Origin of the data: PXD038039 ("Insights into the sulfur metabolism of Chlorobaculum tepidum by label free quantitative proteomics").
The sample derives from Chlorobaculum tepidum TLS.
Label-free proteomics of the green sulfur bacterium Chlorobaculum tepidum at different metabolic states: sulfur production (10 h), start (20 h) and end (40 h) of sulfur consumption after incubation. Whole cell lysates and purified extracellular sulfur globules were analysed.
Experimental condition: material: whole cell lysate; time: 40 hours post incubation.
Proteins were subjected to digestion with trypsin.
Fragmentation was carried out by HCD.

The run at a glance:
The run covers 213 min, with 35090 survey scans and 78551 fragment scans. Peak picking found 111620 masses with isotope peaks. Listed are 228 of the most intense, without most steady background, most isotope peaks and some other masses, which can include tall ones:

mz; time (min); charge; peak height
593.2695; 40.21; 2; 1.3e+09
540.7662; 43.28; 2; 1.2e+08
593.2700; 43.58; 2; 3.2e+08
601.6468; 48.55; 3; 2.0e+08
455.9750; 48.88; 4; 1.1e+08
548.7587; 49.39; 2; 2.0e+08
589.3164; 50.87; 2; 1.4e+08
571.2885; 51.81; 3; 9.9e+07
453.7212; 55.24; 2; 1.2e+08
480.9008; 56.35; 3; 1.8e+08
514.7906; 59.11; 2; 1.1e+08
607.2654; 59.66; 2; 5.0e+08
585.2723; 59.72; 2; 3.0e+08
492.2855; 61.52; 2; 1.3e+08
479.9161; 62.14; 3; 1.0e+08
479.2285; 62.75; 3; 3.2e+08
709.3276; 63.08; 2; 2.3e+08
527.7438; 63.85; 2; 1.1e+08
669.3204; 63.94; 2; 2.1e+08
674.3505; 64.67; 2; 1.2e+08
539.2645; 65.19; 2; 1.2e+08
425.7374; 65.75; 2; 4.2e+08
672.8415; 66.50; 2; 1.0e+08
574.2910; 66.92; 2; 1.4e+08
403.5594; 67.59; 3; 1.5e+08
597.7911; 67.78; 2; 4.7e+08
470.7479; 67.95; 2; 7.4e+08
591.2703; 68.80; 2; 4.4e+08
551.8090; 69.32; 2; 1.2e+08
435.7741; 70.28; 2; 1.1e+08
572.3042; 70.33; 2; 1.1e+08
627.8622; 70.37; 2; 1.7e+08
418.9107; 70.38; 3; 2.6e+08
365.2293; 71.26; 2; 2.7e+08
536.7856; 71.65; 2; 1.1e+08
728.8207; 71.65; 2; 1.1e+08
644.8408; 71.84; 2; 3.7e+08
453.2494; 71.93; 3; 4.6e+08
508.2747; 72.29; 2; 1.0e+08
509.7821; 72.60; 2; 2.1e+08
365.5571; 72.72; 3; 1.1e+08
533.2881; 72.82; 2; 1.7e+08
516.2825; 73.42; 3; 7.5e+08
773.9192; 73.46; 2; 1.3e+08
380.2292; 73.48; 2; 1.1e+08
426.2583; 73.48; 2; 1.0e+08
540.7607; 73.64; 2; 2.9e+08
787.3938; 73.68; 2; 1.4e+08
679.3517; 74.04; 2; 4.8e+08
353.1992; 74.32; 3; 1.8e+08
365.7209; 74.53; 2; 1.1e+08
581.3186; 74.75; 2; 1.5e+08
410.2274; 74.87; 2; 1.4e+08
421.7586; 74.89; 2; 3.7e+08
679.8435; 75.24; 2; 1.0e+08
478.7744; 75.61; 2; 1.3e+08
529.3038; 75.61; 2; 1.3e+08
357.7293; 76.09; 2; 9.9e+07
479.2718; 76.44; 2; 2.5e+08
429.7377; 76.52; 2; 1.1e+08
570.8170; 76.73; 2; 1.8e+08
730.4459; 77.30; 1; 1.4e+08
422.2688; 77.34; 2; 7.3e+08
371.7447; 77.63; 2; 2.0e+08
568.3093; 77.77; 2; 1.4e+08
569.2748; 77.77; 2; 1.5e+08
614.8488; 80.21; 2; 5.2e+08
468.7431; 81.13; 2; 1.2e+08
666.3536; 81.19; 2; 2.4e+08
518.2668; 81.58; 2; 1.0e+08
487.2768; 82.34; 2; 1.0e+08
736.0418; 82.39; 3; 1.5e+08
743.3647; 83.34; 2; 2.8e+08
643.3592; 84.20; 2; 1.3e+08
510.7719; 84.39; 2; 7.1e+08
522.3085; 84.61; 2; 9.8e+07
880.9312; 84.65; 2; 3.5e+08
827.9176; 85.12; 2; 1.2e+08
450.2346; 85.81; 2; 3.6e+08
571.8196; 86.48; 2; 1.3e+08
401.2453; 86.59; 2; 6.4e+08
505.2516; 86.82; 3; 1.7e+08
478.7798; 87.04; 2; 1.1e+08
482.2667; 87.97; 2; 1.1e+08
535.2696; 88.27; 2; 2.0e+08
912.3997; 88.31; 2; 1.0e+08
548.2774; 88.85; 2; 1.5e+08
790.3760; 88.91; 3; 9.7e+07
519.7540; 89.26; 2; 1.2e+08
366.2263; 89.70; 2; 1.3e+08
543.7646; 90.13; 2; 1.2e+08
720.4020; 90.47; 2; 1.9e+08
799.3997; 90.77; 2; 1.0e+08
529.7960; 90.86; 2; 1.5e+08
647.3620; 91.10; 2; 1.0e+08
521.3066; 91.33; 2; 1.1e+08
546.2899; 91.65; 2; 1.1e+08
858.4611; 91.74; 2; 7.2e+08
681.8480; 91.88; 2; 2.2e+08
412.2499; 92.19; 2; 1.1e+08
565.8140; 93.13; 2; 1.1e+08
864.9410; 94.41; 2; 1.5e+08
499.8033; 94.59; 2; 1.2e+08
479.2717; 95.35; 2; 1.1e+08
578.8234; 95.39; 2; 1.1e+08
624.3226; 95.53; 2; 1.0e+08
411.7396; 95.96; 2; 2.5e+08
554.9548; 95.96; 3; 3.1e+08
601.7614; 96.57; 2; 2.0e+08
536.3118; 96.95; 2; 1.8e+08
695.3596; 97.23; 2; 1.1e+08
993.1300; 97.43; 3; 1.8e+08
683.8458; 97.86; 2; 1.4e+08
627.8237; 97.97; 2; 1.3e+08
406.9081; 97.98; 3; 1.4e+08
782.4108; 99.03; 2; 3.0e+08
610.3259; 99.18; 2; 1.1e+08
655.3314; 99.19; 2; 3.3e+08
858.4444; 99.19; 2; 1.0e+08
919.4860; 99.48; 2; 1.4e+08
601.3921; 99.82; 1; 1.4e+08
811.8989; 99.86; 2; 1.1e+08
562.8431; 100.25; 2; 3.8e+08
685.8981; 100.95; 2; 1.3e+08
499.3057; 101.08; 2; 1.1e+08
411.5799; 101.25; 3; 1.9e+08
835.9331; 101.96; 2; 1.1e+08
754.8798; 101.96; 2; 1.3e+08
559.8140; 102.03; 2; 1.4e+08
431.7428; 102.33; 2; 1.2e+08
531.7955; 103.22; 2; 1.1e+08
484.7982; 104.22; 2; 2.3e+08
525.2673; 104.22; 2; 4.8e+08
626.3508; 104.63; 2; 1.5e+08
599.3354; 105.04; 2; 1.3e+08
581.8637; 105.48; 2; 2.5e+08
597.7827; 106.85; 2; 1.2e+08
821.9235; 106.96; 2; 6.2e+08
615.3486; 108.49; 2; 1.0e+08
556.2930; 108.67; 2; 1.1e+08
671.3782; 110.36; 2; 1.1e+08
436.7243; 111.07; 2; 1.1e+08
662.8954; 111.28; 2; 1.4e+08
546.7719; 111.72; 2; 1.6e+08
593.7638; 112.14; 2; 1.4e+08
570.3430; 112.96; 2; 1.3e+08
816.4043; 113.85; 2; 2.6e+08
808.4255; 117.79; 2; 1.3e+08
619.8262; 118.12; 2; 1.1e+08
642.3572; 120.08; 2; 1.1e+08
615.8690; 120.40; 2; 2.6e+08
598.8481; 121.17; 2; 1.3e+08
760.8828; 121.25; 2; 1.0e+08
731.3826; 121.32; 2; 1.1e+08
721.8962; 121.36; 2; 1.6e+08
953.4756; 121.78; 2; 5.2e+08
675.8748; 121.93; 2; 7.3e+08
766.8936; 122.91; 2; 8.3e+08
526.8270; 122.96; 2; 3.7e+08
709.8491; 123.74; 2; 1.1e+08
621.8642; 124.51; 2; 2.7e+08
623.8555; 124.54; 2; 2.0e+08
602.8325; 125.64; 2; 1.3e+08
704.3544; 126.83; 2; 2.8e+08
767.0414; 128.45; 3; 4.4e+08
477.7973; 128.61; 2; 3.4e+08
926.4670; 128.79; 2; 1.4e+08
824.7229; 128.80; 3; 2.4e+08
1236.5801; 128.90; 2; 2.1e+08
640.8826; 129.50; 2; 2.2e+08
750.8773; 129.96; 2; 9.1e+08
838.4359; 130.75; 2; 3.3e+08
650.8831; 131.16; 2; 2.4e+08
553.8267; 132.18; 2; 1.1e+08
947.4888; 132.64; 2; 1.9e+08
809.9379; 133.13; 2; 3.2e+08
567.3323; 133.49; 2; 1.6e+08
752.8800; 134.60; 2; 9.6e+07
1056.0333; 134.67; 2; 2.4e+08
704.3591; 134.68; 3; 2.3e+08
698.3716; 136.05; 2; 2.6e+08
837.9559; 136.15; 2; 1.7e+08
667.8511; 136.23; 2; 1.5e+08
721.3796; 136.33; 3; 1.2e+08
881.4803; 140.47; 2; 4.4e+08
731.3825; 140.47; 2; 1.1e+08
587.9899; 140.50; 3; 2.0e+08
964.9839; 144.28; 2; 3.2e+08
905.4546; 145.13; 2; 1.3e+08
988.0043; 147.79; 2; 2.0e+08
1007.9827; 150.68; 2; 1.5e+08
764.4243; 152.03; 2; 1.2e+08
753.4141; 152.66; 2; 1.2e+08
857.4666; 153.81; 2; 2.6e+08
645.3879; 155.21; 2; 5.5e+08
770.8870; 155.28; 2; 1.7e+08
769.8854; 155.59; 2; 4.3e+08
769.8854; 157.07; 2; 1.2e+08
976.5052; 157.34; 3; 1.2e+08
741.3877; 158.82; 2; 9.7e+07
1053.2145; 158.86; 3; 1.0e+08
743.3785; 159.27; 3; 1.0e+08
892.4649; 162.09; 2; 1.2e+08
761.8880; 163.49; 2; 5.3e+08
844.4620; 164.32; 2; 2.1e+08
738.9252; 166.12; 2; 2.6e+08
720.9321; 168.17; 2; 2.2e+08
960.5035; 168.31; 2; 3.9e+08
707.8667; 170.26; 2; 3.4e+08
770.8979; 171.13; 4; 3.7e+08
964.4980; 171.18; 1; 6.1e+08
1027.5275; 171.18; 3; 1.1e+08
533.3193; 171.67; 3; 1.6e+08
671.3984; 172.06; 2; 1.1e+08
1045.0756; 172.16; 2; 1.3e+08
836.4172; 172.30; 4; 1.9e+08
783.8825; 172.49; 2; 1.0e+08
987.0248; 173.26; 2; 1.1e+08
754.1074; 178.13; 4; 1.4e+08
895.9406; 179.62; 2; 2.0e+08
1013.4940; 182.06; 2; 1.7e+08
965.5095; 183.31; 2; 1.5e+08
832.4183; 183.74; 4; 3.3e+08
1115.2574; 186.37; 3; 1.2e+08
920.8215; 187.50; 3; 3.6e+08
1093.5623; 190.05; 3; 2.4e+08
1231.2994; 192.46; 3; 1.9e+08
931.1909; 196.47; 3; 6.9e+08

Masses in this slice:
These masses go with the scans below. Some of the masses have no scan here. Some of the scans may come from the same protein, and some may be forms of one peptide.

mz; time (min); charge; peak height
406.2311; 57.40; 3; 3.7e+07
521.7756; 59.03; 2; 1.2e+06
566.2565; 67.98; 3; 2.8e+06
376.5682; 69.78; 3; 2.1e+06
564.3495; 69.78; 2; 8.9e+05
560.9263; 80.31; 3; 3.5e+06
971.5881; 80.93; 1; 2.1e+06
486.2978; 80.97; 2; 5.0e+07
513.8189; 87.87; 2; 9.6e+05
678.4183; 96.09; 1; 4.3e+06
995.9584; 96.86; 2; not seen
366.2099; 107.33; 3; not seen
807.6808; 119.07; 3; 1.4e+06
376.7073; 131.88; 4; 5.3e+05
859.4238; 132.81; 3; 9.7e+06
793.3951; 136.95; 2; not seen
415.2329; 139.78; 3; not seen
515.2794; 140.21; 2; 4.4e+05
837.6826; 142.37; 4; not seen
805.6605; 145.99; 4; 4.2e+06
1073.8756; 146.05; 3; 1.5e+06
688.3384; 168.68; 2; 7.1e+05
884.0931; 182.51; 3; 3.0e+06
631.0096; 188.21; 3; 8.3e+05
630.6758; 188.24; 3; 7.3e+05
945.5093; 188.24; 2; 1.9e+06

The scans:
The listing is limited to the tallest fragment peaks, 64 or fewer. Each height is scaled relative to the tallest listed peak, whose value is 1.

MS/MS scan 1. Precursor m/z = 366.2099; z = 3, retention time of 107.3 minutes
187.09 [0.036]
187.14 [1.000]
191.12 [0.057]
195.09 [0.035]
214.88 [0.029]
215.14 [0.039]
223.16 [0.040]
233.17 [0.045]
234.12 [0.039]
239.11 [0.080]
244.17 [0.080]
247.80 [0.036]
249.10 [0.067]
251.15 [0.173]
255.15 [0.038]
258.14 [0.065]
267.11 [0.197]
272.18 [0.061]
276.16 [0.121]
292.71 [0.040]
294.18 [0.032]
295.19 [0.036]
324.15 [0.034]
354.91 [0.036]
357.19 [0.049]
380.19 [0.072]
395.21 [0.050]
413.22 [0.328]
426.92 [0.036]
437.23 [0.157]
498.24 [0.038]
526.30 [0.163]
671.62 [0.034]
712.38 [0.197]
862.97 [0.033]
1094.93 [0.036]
Fragment assignments: y(2) 276.16; y(3) 413.22; y(4) 526.30; y(5) 712.38; b(2) 215.14; y(2)-18 258.14; y(3)-18 395.21; a(2) 187.14; a(3) 244.17; int. LH-28 223.16; int. HE-28 239.11; int. HE-18 249.10; int. LH 251.15; int. HE 267.11; int. GIW 357.19; int. LHE 380.19; int. WLH 437.23
Hits:
#1 TIGIWLHEK, probability 99%

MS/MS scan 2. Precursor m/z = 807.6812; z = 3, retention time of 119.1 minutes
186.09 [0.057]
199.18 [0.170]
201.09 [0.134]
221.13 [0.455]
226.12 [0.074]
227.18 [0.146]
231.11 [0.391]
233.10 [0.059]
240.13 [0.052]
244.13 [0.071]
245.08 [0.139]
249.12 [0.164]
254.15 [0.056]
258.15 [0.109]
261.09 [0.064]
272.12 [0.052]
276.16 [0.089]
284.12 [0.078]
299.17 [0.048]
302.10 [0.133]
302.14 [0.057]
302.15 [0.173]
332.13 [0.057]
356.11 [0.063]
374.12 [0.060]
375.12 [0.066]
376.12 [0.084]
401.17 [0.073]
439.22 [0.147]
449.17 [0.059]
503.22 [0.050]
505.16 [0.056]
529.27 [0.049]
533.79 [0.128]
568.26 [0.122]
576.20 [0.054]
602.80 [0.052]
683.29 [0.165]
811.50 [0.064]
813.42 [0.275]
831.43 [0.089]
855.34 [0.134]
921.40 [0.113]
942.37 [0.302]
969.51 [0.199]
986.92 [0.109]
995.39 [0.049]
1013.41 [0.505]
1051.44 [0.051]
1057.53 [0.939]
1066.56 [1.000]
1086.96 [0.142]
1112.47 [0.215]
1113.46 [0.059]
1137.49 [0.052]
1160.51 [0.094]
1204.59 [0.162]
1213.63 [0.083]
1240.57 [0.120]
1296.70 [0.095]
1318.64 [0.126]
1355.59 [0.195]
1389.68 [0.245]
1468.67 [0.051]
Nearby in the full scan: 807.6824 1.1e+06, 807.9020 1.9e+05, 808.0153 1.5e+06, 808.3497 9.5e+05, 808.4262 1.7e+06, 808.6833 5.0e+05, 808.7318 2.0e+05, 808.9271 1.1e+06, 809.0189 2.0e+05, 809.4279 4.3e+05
Fragment assignments: y(2) 276.16; y(3) 439.22; y(4) 568.26; y(5) 683.29; y(7) 855.34; y(8) 942.37; y(9) 1013.41; y(10) 1112.47; y(11) 1240.57; y(12) 1355.59; y(13) 1468.67; y(16)^2 921.40; y(17)^2 986.92; y(18)^2 1051.44; y(19)^2 1086.96; y(20)^2 1137.49; b(2) 249.12; y(2)-18 258.15; y(9)-18 995.39; b(2)-18 231.11; b(3)-18 302.15; a(2) 221.13; int. AE 201.09; int. EM-28 233.10; int. DK 244.13; int. ED 245.08; int. EM 261.09; int. TAE-18 284.12; int. TAE 302.14; int. AEM 332.13; int. EDE-18 356.11; int. EDE 374.12; int. SGDD 375.12; int. MED 376.12; int. EMED 505.16
Hits:
#1 FTAEMEDELDKVASGDDEYEK, probability 99%
Further peaks fit a co-eluting peptide: IIANFPENLTEAQR [z=2] - b(2) 227.18; y(7) 831.43; y(9) 1057.53; y(10) 1204.59; y(11) 1318.64; y(12) 1389.68

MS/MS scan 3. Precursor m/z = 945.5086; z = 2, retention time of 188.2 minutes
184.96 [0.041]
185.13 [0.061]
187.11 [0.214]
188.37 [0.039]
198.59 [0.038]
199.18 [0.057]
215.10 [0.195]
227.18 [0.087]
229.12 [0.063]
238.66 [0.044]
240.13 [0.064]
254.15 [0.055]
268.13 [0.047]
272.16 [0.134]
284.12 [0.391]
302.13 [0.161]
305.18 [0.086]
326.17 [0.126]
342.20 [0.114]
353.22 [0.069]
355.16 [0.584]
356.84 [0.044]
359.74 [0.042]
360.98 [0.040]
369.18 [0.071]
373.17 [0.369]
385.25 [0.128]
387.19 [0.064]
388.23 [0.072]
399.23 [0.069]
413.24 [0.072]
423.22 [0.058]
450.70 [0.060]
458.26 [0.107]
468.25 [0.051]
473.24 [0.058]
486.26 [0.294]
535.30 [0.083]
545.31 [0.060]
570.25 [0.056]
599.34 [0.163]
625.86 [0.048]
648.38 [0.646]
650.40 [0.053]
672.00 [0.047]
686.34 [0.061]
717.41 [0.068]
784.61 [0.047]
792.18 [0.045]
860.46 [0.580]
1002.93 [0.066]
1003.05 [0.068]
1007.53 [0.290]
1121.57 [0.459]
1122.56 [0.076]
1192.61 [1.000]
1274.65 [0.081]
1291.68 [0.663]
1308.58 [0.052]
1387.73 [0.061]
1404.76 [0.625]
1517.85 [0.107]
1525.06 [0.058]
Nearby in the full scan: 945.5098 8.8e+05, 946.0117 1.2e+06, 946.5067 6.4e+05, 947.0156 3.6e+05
Fragment assignments: y(3) 388.23; y(4) 535.30; y(5) 648.38; y(7) 860.46; y(8) 1007.53; y(9) 1121.57; y(10) 1192.61; y(11) 1291.68; y(12) 1404.76; y(13) 1517.85; b(2) 215.10; b(3) 302.13; b(4) 373.17; b(5) 486.26; b(6) 599.34; y(11)-17 1274.65; y(12)-17 1387.73; b(3)-18 284.12; b(4)-18 355.16; b(5)-18 468.25; a(2) 187.11; a(5) 458.26; int. AI 185.13; int. IL-28 199.18; int. IL 227.18; int. DL 229.12; int. SAI-18 254.15; int. SAI 272.16; int. PDL 326.17; int. SAIL 385.25; int. FPDL 473.24
Hits:
#1 DVSAILVANFPDLFNVR, probability 99%

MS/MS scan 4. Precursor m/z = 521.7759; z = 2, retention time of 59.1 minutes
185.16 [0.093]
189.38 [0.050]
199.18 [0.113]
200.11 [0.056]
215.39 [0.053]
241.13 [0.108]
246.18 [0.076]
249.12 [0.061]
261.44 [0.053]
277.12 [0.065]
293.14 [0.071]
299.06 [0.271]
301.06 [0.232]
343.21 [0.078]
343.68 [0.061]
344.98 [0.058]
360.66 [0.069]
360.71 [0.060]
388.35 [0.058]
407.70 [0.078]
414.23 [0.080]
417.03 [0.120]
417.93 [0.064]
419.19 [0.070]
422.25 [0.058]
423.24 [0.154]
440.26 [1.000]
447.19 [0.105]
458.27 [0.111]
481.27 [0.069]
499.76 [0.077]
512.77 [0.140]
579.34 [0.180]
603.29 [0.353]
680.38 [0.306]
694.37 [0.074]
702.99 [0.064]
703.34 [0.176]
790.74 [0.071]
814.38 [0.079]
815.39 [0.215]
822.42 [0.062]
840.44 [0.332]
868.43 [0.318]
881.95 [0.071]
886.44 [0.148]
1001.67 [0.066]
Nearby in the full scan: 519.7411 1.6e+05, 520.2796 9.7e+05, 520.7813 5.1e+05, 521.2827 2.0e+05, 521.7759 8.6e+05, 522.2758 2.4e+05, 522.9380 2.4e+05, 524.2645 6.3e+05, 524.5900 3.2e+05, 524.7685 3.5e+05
Fragment assignments: y(3) 343.21; y(4) 440.26; b(4) 447.19; b(5) 603.29; b(8) 868.43; y(4)-18 422.25; y(4)-17 423.24; y(5)-17 579.34; y(6)-17 680.38; y(7)-17^2 414.23; b(5)-18^2 293.14; a(4) 419.19; a(8) 840.44; parent-18^2 512.77; int. FT 249.12
Hits:
#1 (-17.03)-QSFTRPPAR, probability 99%

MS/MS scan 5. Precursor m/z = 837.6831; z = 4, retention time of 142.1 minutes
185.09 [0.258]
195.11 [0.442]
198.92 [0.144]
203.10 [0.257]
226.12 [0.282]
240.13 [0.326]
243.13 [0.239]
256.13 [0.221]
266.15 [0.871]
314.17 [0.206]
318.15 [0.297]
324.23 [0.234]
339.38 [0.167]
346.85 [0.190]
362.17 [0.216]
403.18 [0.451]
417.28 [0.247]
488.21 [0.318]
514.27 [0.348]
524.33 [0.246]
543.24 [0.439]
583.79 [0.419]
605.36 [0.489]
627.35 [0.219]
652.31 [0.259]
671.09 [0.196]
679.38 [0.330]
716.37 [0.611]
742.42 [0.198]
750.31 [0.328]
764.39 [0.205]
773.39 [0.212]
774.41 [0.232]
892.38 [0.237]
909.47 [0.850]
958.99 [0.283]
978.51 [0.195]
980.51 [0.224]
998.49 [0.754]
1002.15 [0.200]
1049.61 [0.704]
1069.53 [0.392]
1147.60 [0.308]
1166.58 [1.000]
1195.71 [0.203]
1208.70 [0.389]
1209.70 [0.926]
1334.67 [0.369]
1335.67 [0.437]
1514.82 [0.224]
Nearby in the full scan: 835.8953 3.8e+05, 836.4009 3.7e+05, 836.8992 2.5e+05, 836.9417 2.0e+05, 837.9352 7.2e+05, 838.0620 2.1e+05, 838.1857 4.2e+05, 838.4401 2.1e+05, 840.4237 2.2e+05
Fragment assignments: y(4) 417.28; y(6) 679.38; y(9) 998.49; y(10) 1069.53; y(11) 1166.58; y(11)^2 583.79; y(13) 1334.67; y(14)^2 716.37; b(2) 203.10; b(4) 403.18; b(7) 773.39; b(10) 1147.60; b(14) 1514.82; b(17)^2 909.47; b(18)^2 958.99; b(2)-18 185.09; b(3)-18 256.13; b(6)-17^2 314.17; int. PP 195.11; int. PAG 226.12; int. PAA 240.13; int. EL 243.13; int. PPA 266.15; int. PAGFD 488.21; int. PAATSD 543.24; y(13) M+1 1335.67
Hits:
#1 TTAELKEFLNKPAATSDVPPAPAGFDFDAAKK, probability 90%

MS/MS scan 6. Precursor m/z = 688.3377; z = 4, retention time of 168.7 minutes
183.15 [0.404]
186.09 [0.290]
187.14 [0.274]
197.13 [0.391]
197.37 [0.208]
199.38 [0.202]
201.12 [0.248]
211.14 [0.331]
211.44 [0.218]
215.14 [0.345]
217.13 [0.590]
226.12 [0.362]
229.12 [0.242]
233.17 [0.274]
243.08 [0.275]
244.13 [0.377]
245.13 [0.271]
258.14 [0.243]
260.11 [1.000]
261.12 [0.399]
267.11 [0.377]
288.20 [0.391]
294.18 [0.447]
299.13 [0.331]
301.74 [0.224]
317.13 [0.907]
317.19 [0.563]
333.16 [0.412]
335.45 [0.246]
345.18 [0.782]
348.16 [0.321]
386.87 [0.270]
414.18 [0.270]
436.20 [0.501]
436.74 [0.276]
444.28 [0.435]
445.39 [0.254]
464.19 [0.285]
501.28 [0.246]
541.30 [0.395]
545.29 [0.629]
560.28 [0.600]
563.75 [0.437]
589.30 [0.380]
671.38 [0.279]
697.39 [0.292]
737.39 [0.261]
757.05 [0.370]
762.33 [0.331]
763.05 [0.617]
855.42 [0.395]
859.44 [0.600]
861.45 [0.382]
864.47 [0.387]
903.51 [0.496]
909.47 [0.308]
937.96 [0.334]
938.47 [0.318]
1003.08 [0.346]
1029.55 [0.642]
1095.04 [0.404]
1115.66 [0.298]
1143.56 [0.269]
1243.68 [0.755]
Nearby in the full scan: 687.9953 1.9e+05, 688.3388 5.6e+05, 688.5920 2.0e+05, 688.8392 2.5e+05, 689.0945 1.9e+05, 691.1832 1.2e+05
Fragment assignments: y(2) 294.18; y(4) 560.28; y(6) 859.44; y(8) 1029.55; y(10) 1243.68; y(16)^2 937.96; y(20)^2 1095.04; y(21)^2 1143.56; b(2) 260.11; b(3) 317.13; b(4) 464.19; b(8) 762.33; b(2)-17 243.08; a(4) 436.20; int. SGI 258.14; int. PGSG 299.13; int. QGF 333.16
Hits:
#1 MQGFPGSGISDDDAKTIGIWLHEKF via the M+1 peak, probability 90%

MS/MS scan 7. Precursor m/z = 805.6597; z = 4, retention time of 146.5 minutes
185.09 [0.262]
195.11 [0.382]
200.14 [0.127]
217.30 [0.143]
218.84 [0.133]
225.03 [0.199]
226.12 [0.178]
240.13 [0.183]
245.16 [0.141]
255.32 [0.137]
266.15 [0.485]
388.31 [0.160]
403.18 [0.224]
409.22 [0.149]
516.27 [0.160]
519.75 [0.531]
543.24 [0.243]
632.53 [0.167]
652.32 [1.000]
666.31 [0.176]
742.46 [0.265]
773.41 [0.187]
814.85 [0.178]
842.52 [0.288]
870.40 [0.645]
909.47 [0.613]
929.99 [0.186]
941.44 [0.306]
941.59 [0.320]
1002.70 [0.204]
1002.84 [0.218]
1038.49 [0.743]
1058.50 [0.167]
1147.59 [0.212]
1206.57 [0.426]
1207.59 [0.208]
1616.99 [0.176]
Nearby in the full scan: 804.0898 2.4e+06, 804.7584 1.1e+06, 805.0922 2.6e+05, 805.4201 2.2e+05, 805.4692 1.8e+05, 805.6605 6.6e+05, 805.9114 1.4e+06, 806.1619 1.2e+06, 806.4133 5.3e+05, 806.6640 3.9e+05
Relative to scan 5, the neutral mass is about 128.09 Da lighter. Shared peaks include scan 5's b(4), b(7), b(10) and b(17)^2. Shifted by that mass, divided by the ion's charge: that scan's y(9) to 870.40 (y(8) here), y(10) to 941.44 (y(9) here), y(11) to 1038.49 (y(10) here), y(11)^2 to 519.75 (y(10)^2 here), y(13) to 1206.57 (y(12) here).
Fragment assignments: y(6) 666.31; y(8) 870.40; y(9) 941.44; y(10) 1038.49; y(10)^2 519.75; y(12) 1206.57; y(13)^2 652.32; b(4) 403.18; b(5) 516.27; b(7) 773.41; b(10) 1147.59; b(17)^2 909.47; y(2)-18 200.14; b(2)-18 185.09; int. PP 195.11; int. PAG 226.12; int. PAA 240.13; int. PPA 266.15; int. PAATSD 543.24
Hits:
#1 TTAELKEFLNKPAATSDVPPAPAGFDFDAAK, probability 90%

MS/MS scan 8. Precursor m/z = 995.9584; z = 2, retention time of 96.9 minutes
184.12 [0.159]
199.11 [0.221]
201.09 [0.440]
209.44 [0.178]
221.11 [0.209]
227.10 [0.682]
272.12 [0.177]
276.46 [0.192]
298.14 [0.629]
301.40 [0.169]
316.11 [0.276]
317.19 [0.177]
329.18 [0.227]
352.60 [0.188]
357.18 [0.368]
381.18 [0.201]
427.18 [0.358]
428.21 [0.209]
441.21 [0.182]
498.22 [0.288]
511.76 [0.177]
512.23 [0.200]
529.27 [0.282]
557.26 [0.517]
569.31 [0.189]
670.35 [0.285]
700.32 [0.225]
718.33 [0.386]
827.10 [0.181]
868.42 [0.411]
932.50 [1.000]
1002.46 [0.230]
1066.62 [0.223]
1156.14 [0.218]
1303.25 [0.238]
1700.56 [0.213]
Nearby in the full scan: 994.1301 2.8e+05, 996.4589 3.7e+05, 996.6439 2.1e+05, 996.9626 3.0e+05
Fragment assignments: y(2) 221.11; y(7) 718.33; b(2) 201.09; b(3) 316.11; b(6) 557.26; b(7) 670.35; y(7)-18 700.32; int. AEA 272.12; int. PEA 298.14; int. DAGL 357.18; int. PEAE 427.18; int. PEAEA 498.22
Hits:
#1 AEDAGLISATSEQPEAEATT, probability 90%

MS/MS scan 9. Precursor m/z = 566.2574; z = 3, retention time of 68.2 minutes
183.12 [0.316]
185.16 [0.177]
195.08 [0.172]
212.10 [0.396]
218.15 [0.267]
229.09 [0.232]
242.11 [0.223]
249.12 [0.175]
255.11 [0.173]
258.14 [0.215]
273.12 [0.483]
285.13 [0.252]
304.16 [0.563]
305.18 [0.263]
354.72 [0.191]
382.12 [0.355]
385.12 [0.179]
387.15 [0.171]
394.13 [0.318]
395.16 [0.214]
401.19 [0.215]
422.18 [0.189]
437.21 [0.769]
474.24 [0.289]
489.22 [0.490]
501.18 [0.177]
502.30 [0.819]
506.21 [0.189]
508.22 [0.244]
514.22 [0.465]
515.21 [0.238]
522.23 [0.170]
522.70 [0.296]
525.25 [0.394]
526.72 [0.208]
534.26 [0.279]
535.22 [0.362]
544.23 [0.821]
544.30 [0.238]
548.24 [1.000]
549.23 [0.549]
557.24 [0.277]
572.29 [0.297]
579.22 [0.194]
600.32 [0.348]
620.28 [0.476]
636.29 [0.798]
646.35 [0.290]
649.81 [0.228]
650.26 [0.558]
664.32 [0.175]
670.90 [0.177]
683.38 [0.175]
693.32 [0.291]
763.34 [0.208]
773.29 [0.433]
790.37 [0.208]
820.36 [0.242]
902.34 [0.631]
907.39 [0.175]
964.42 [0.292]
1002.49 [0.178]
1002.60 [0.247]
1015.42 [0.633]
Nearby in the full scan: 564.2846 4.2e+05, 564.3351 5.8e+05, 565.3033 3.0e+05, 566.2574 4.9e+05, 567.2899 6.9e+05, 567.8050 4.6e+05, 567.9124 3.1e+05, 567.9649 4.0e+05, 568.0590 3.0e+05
Fragment assignments: y(2) 218.15; y(6) 650.26; y(7) 763.34; y(8) 820.36; y(9) 907.39; y(10) 964.42; b(4) 489.22; b(5) 636.29; b(7) 790.37; y(11)-18^2 522.23
Hits:
#1 RM(+15.99)QGFPGSGISDDDAK, probability 99%

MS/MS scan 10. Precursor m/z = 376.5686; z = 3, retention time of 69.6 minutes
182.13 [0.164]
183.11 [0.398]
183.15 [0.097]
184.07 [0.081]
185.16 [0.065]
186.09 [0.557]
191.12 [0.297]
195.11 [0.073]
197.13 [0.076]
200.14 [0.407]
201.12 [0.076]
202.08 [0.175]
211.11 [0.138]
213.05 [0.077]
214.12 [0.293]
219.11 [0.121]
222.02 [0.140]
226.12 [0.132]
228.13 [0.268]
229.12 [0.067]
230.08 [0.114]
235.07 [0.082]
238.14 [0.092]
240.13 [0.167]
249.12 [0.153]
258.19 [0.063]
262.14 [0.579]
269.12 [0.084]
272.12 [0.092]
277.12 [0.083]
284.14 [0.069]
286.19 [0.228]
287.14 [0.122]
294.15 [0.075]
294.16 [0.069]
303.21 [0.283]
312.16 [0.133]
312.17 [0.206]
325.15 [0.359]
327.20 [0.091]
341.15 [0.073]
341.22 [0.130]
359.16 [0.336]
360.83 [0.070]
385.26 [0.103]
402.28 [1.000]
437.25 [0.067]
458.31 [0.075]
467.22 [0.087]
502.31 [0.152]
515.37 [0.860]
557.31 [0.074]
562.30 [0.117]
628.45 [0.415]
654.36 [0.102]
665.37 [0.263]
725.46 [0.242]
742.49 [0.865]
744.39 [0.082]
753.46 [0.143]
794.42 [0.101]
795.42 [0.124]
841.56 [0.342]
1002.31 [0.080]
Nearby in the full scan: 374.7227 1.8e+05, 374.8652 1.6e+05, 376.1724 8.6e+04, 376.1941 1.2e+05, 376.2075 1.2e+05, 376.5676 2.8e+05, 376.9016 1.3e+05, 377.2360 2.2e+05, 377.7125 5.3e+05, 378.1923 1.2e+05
Fragment assignments: y(2) 303.21; y(3) 402.28; y(4) 515.37; y(4)^2 258.19; y(5) 628.45; y(6) 742.49; y(7) 841.56; b(3) 287.14; y(2)-17 286.19; y(3)-17 385.26; y(6)-17 725.46; b(3)-18 269.12; int. VNL 327.20; int. NLI 341.22
Hits:
#1 TGQVNLIVKR, probability 99%

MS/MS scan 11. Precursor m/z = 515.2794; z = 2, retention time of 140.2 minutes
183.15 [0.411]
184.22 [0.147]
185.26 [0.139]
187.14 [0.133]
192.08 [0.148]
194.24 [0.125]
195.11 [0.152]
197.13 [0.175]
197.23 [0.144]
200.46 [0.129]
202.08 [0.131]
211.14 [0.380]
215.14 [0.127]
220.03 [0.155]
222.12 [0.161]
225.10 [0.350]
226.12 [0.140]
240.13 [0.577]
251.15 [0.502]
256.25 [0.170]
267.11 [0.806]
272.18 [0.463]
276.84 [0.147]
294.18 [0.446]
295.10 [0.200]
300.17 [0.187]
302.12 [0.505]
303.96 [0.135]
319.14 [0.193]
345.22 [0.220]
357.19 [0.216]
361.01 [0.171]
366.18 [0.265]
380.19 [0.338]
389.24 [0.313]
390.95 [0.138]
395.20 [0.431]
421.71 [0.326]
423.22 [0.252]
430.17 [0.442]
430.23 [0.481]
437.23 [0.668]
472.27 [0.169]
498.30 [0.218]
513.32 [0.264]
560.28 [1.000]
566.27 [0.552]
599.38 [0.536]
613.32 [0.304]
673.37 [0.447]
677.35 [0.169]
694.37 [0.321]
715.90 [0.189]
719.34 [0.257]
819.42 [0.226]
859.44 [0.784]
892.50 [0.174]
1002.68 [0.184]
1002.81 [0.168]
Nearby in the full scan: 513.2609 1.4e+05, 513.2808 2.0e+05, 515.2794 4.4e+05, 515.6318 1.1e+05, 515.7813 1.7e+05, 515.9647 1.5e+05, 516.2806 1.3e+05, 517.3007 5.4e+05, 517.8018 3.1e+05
Fragment assignments: y(2) 294.18; y(3) 423.22; y(4) 560.28; y(5) 673.37; y(6) 859.44; y(6)^2 430.23; b(3) 357.19; y(6)-17^2 421.71; int. LHE 380.19; int. HEK 395.20; int. WLH 437.23; int. WLHE 566.27
Hits:
#1 GIWLHEKF, probability 98%

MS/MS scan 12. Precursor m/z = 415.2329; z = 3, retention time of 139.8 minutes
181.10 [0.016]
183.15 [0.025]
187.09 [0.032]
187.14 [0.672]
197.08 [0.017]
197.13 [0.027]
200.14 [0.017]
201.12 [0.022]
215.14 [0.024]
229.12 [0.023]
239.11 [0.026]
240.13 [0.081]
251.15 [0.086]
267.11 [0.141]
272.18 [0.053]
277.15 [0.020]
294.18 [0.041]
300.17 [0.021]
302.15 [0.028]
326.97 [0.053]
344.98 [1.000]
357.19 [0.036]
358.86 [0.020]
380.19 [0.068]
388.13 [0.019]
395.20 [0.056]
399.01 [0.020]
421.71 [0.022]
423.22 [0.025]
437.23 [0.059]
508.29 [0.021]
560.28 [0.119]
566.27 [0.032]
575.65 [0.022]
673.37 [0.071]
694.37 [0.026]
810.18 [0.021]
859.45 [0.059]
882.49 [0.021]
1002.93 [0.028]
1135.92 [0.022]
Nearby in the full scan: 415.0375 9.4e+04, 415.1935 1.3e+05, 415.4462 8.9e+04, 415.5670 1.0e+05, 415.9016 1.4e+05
Relative to scan 1, the neutral mass is about 147.07 Da heavier. The peaks in common include scan 1's b(2). Shifted by that mass: that scan's y(2) to 423.22 (y(3) here), y(3) to 560.28 (y(4) here), y(4) to 673.37 (y(5) here), y(5) to 859.45 (y(6) here).
Fragment assignments: y(2) 294.18; y(3) 423.22; y(4) 560.28; y(5) 673.37; y(6) 859.45; b(2) 215.14; y(2)-17 277.15; y(6)-17^2 421.71; b(2)-18 197.13; a(2) 187.14; int. GIW 357.19; int. LHE 380.19; int. HEK 395.20; int. WLH 437.23; int. LHEK 508.29; int. WLHE 566.27
Hits:
#1 TIGIWLHEKF, probability 99%

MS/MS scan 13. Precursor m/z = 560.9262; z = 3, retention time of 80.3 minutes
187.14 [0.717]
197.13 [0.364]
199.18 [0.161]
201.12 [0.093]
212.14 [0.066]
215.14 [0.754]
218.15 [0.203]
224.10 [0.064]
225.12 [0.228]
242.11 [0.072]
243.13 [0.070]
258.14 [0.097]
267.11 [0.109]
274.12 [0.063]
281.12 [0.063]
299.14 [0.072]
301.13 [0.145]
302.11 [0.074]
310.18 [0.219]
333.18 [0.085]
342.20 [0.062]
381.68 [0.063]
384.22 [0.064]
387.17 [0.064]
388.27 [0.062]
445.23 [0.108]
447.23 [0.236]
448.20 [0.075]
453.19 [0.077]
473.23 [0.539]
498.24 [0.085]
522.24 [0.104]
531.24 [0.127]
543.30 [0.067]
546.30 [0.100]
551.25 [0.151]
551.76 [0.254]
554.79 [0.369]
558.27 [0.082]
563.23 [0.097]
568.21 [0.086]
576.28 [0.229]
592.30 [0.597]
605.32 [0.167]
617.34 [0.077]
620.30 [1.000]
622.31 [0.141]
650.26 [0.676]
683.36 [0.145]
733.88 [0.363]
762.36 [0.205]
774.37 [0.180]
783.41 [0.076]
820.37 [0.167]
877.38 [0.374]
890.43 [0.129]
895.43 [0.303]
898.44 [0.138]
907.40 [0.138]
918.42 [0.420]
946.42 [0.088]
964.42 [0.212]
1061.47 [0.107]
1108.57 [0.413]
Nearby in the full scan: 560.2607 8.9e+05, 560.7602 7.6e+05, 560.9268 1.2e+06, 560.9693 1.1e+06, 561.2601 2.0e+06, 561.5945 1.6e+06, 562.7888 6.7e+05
Against scan 9, the neutral mass is about 15.99 Da lighter. Shared peaks include scan 9's y(2), y(6), y(8), y(9) and y(10). Moved by the same mass: scan 9's b(4) to 473.23, b(5) to 620.30, b(7) to 774.37.
Fragment assignments: y(2) 218.15; y(3) 333.18; y(4) 448.20; y(5) 563.23; y(6) 650.26; y(8) 820.37; y(9) 907.40; y(10) 964.42; y(11) 1061.47; y(11)^2 531.24; b(4) 473.23; b(5) 620.30; b(7) 774.37; b(9) 918.42; y(2)-17 201.12; y(10)-18 946.42; y(11)-18^2 522.24; a(4) 445.23; a(5) 592.30; a(9) 890.43; int. PGS-18 224.10; int. PGS 242.11; int. SGI 258.14; int. PGSG 299.14
Hits:
#1 RMQGFPGSGISDDDAK, probability 99%
Further peaks fit a co-eluting peptide: LLDYAAGSGVR [z=2] - b(3) 342.20; y(6) 546.30; y(7) 617.34; y(9) 895.43

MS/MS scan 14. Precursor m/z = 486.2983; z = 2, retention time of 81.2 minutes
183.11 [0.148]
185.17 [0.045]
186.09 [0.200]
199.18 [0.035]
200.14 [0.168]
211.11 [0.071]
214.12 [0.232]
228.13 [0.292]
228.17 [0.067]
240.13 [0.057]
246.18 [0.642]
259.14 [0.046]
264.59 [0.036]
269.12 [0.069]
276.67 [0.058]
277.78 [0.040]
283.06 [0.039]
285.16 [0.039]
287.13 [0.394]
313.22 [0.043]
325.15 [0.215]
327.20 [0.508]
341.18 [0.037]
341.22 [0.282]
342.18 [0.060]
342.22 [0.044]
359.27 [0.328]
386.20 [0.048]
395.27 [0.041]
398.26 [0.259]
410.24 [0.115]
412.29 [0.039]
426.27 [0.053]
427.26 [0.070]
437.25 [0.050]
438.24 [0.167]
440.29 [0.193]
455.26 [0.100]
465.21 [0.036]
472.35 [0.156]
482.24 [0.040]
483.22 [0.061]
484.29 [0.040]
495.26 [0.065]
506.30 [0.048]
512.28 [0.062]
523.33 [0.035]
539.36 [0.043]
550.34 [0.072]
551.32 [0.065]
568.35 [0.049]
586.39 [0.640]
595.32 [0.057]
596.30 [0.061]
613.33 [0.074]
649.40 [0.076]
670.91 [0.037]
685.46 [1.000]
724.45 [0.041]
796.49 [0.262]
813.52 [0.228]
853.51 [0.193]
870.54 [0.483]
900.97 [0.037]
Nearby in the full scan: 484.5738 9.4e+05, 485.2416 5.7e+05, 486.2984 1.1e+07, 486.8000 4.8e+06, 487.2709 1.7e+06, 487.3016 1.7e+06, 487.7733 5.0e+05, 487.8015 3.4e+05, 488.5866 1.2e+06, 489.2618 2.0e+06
Relative to scan 10, this peptide measures about 156.10 Da lighter. The peaks in common include that scan's b(3). Moved by the same mass: scan 10's y(3) to 246.18 (y(2) here), y(4) to 359.27 (y(3) here), y(5) to 472.35 (y(4) here), y(6) to 586.39 (y(5) here), y(7) to 685.46 (y(6) here).
Fragment assignments: y(2) 246.18; y(3) 359.27; y(4) 472.35; y(5) 586.39; y(6) 685.46; y(7) 813.52; y(8) 870.54; b(3) 287.13; b(4) 386.20; b(6) 613.33; y(2)-18 228.17; y(7)-17 796.49; y(8)-17 853.51; y(8)-17^2 427.26; b(3)-18 269.12; b(5)-18 482.24; b(5)-17 483.22; b(6)-18 595.32; b(6)-17 596.30; a(3) 259.14; int. GQ 186.09; int. QV-28 200.14; int. VN 214.12; int. QV 228.13; int. GQV 285.16; int. VNL 327.20; int. NLI 341.22; int. QVN 342.18; int. VNLI 440.29; int. QVNL 455.26
Hits:
#1 TGQVNLIVK, probability 99%

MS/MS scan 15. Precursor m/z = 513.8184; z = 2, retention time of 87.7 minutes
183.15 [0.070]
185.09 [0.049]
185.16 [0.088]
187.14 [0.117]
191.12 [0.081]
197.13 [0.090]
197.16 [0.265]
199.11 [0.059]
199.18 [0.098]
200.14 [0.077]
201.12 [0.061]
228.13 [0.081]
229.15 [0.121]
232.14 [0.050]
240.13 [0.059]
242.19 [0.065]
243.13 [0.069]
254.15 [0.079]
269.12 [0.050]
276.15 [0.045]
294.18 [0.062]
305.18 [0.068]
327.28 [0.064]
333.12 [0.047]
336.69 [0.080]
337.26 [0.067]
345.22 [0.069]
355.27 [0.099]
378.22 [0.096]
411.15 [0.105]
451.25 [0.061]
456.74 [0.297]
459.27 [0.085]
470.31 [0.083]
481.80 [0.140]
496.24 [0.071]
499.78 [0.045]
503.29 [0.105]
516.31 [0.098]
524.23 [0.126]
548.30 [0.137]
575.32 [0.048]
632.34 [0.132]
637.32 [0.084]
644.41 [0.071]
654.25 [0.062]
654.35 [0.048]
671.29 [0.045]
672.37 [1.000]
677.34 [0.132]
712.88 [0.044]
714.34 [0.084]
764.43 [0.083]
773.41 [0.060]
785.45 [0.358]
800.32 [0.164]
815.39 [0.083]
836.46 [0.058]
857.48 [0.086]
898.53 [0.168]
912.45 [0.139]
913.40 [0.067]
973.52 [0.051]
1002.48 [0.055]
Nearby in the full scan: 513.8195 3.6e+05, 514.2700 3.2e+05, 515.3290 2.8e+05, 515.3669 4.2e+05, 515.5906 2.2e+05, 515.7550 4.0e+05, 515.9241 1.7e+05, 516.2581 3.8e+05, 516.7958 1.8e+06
Fragment assignments: y(2) 232.14; y(3) 345.22; y(5) 575.32; y(6) 672.37; y(6)^2 336.69; y(7) 785.45; y(8) 898.53; b(2) 242.19; b(3) 355.27; y(6)-18 654.35; b(3)-18 337.26; a(3) 327.28
Hits:
#1 KIIPTELGR, probability 99%

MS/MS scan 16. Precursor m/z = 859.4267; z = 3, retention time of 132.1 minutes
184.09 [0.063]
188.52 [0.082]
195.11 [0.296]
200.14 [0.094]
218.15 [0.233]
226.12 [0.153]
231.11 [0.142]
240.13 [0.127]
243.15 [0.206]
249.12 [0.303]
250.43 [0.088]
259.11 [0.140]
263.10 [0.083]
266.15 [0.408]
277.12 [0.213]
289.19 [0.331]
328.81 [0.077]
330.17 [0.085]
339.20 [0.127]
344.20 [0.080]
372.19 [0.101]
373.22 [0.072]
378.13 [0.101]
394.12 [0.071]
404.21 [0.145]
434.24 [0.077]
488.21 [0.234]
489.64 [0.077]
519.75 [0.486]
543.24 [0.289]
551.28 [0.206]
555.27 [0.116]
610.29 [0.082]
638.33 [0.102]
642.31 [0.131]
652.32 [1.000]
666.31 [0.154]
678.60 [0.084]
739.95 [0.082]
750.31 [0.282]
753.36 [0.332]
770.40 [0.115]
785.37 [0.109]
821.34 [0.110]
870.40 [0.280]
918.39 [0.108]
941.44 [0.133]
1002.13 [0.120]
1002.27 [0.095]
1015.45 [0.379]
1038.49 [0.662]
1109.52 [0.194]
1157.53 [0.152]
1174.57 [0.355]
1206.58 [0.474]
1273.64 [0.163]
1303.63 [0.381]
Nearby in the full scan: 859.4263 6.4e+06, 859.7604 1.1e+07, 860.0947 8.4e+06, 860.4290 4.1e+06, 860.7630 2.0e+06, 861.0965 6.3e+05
Relative to scan 7, this peptide measures about 643.35 Da lighter. Recurring here: scan 7's y(6), y(8), y(9), y(10), y(10)^2, y(12) and y(13)^2.
Fragment assignments: y(2) 218.15; y(3) 289.19; y(4) 404.21; y(5) 551.28; y(6) 666.31; y(8) 870.40; y(9) 941.44; y(10) 1038.49; y(10)^2 519.75; y(11) 1109.52; y(11)^2 555.27; y(12) 1206.58; y(13) 1303.63; y(13)^2 652.32; b(2) 277.12; b(11) 1174.57; b(12) 1273.64; y(2)-18 200.14; b(2)-18 259.11; b(3)-18 372.19; a(2) 249.12; int. PP 195.11; int. PAG 226.12; int. PAA 240.13; int. NK 243.15; int. FD 263.10; int. PPA 266.15; int. DFD 378.13; int. PPAPA 434.24; int. PAGFD 488.21; int. PAATSD 543.24
Hits:
#1 EFLNKPAATSDVPPAPAGFDFDAAK, probability 99%

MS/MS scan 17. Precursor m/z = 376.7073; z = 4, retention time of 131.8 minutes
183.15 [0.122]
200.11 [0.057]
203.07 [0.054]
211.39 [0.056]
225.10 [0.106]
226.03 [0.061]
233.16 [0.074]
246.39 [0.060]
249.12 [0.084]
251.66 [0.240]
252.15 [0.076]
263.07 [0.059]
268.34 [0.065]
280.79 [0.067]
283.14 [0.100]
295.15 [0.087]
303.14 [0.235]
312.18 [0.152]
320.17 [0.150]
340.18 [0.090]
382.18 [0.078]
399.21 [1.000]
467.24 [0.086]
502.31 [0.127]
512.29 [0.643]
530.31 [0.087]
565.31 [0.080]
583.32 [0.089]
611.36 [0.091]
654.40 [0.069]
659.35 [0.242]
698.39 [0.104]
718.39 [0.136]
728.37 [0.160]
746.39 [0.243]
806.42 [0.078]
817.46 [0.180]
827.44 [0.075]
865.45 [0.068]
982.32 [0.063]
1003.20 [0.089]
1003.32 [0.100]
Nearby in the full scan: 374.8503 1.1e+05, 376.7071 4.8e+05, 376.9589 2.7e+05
Fragment assignments: y(2) 312.18; y(3) 399.21; y(3)^2 200.11; y(4) 512.29; y(5) 611.36; y(6) 698.39; y(7) 827.44; b(3) 467.24; b(6) 806.42; y(2)-17 295.15; y(3)-17 382.18; a(2) 283.14; int. SH 225.10; int. YR 320.17; int. PLE 340.18; int. YRPL 530.31
Hits:
#1 FYRPLESVLSHR, probability 99%

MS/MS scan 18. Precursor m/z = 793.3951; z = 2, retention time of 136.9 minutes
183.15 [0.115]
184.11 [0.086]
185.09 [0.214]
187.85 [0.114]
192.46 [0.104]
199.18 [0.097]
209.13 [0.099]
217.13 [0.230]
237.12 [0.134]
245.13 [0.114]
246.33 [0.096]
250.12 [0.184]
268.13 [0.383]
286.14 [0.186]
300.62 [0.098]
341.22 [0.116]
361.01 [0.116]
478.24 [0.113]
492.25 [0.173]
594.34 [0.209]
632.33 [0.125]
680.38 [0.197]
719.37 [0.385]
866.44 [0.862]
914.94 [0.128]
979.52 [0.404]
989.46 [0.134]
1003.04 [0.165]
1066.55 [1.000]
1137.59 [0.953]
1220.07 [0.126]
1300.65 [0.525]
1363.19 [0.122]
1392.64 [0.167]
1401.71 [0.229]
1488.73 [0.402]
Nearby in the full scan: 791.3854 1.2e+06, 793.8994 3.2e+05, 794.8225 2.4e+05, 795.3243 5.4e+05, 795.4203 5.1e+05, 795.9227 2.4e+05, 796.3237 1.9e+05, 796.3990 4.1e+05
Fragment assignments: y(5) 632.33; y(6) 719.37; y(7) 866.44; y(8) 979.52; y(9) 1066.55; y(10) 1137.59; y(11) 1300.65; y(12) 1401.71; y(13) 1488.73; b(2) 185.09; b(3) 286.14; b(3)-18 268.13
Hits:
#1 PSTYASIFSTLQDR, probability 99%

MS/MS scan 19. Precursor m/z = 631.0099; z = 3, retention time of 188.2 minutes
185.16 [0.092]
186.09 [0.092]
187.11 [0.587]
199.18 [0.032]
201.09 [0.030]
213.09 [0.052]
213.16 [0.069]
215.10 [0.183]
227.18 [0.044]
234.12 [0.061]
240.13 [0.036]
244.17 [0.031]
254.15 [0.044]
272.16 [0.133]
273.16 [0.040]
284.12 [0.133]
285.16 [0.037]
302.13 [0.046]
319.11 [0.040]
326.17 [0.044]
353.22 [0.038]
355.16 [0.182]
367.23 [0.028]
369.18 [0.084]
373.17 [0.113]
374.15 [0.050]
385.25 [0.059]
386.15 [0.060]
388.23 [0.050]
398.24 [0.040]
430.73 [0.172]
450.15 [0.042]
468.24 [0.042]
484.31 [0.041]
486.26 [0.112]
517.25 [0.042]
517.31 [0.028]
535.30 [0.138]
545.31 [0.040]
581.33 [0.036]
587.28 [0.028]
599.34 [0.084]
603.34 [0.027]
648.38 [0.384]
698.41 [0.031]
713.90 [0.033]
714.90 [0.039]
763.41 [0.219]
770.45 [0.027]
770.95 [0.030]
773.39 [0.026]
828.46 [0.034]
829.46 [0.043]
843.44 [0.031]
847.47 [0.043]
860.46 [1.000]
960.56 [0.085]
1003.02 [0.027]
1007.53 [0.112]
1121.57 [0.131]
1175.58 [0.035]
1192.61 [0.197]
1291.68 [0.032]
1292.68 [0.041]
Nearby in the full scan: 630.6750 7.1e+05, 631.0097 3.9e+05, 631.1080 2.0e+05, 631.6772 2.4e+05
Fragment assignments: y(3) 388.23; y(4) 535.30; y(5) 648.38; y(6) 763.41; y(7) 860.46; y(7)^2 430.73; y(8) 1007.53; y(9) 1121.57; y(10) 1192.61; y(11) 1291.68; b(2) 215.10; b(3) 302.13; b(4) 373.17; b(5) 486.26; b(6) 599.34; b(7) 698.41; y(7)-17 843.44; y(10)-17 1175.58; y(15)-18^2 829.46; b(3)-18 284.12; b(4)-18 355.16; b(5)-18 468.24; b(6)-18 581.33; a(2) 187.11; int. LV-28 185.16; int. AN 186.09; int. IL-28 199.18; int. PD 213.09; int. LV 213.16; int. IL 227.18; int. SAI-18 254.15; int. SAI 272.16; int. VAN 285.16; int. PDL 326.17; int. SAIL 385.25; int. LVAN 398.24; int. PDLFN 587.28; y(11) M+1 1292.68
Hits:
#1 DVSAILVANFPDLFNVR via the M+1 peak, probability 99%

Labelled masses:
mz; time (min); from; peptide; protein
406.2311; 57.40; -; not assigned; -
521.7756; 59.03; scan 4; (-17.03)-QSFTRPPAR; topA
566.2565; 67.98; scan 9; RM(+15.99)QGFPGSGISDDDAK; pscC
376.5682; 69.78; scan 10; TGQVNLIVKR; pscC
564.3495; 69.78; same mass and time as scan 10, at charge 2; TGQVNLIVKR; pscC
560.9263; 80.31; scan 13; RMQGFPGSGISDDDAK; pscC
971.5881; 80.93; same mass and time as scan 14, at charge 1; TGQVNLIVK; pscC
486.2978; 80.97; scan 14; TGQVNLIVK; pscC
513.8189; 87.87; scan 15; KIIPTELGR; topA
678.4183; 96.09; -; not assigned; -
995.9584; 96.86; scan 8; AEDAGLISATSEQPEAEATT; topA
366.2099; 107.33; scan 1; TIGIWLHEK; pscC
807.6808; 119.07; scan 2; FTAEMEDELDKVASGDDEYEK; topA
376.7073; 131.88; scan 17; FYRPLESVLSHR; topA
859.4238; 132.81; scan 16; EFLNKPAATSDVPPAPAGFDFDAAK; pscC
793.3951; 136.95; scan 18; PSTYASIFSTLQDR; topA
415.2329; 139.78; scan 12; TIGIWLHEKF; pscC
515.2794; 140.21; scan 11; GIWLHEKF; pscC
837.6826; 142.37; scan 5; TTAELKEFLNKPAATSDVPPAPAGFDFDAAKK; pscC
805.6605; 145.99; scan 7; TTAELKEFLNKPAATSDVPPAPAGFDFDAAK; pscC
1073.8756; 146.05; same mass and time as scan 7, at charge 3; TTAELKEFLNKPAATSDVPPAPAGFDFDAAK; pscC
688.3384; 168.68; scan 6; MQGFPGSGISDDDAKTIGIWLHEKF via the M+1 peak; pscC
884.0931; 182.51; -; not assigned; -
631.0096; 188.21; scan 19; DVSAILVANFPDLFNVR via the M+1 peak; topA
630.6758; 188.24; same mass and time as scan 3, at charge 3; DVSAILVANFPDLFNVR; topA
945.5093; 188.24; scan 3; DVSAILVANFPDLFNVR; topA

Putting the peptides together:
- Scans 1, 5, 6, 7, 9, 10, 11, 12, 13, 14 and 16: 10 peptides of Cytochrome c (pscC, O07091). These scans cover residues 115-146 and 172-206 of its 206 residues.
- Scans 2, 3, 4, 8, 15, 17, 18 and 19: 7 peptides of DNA topoisomerase 1 (topA, Q8KGB3). These scans cover residues 475-483, 501-514, 523-569, 574-585 and 780-799 of its 799 residues.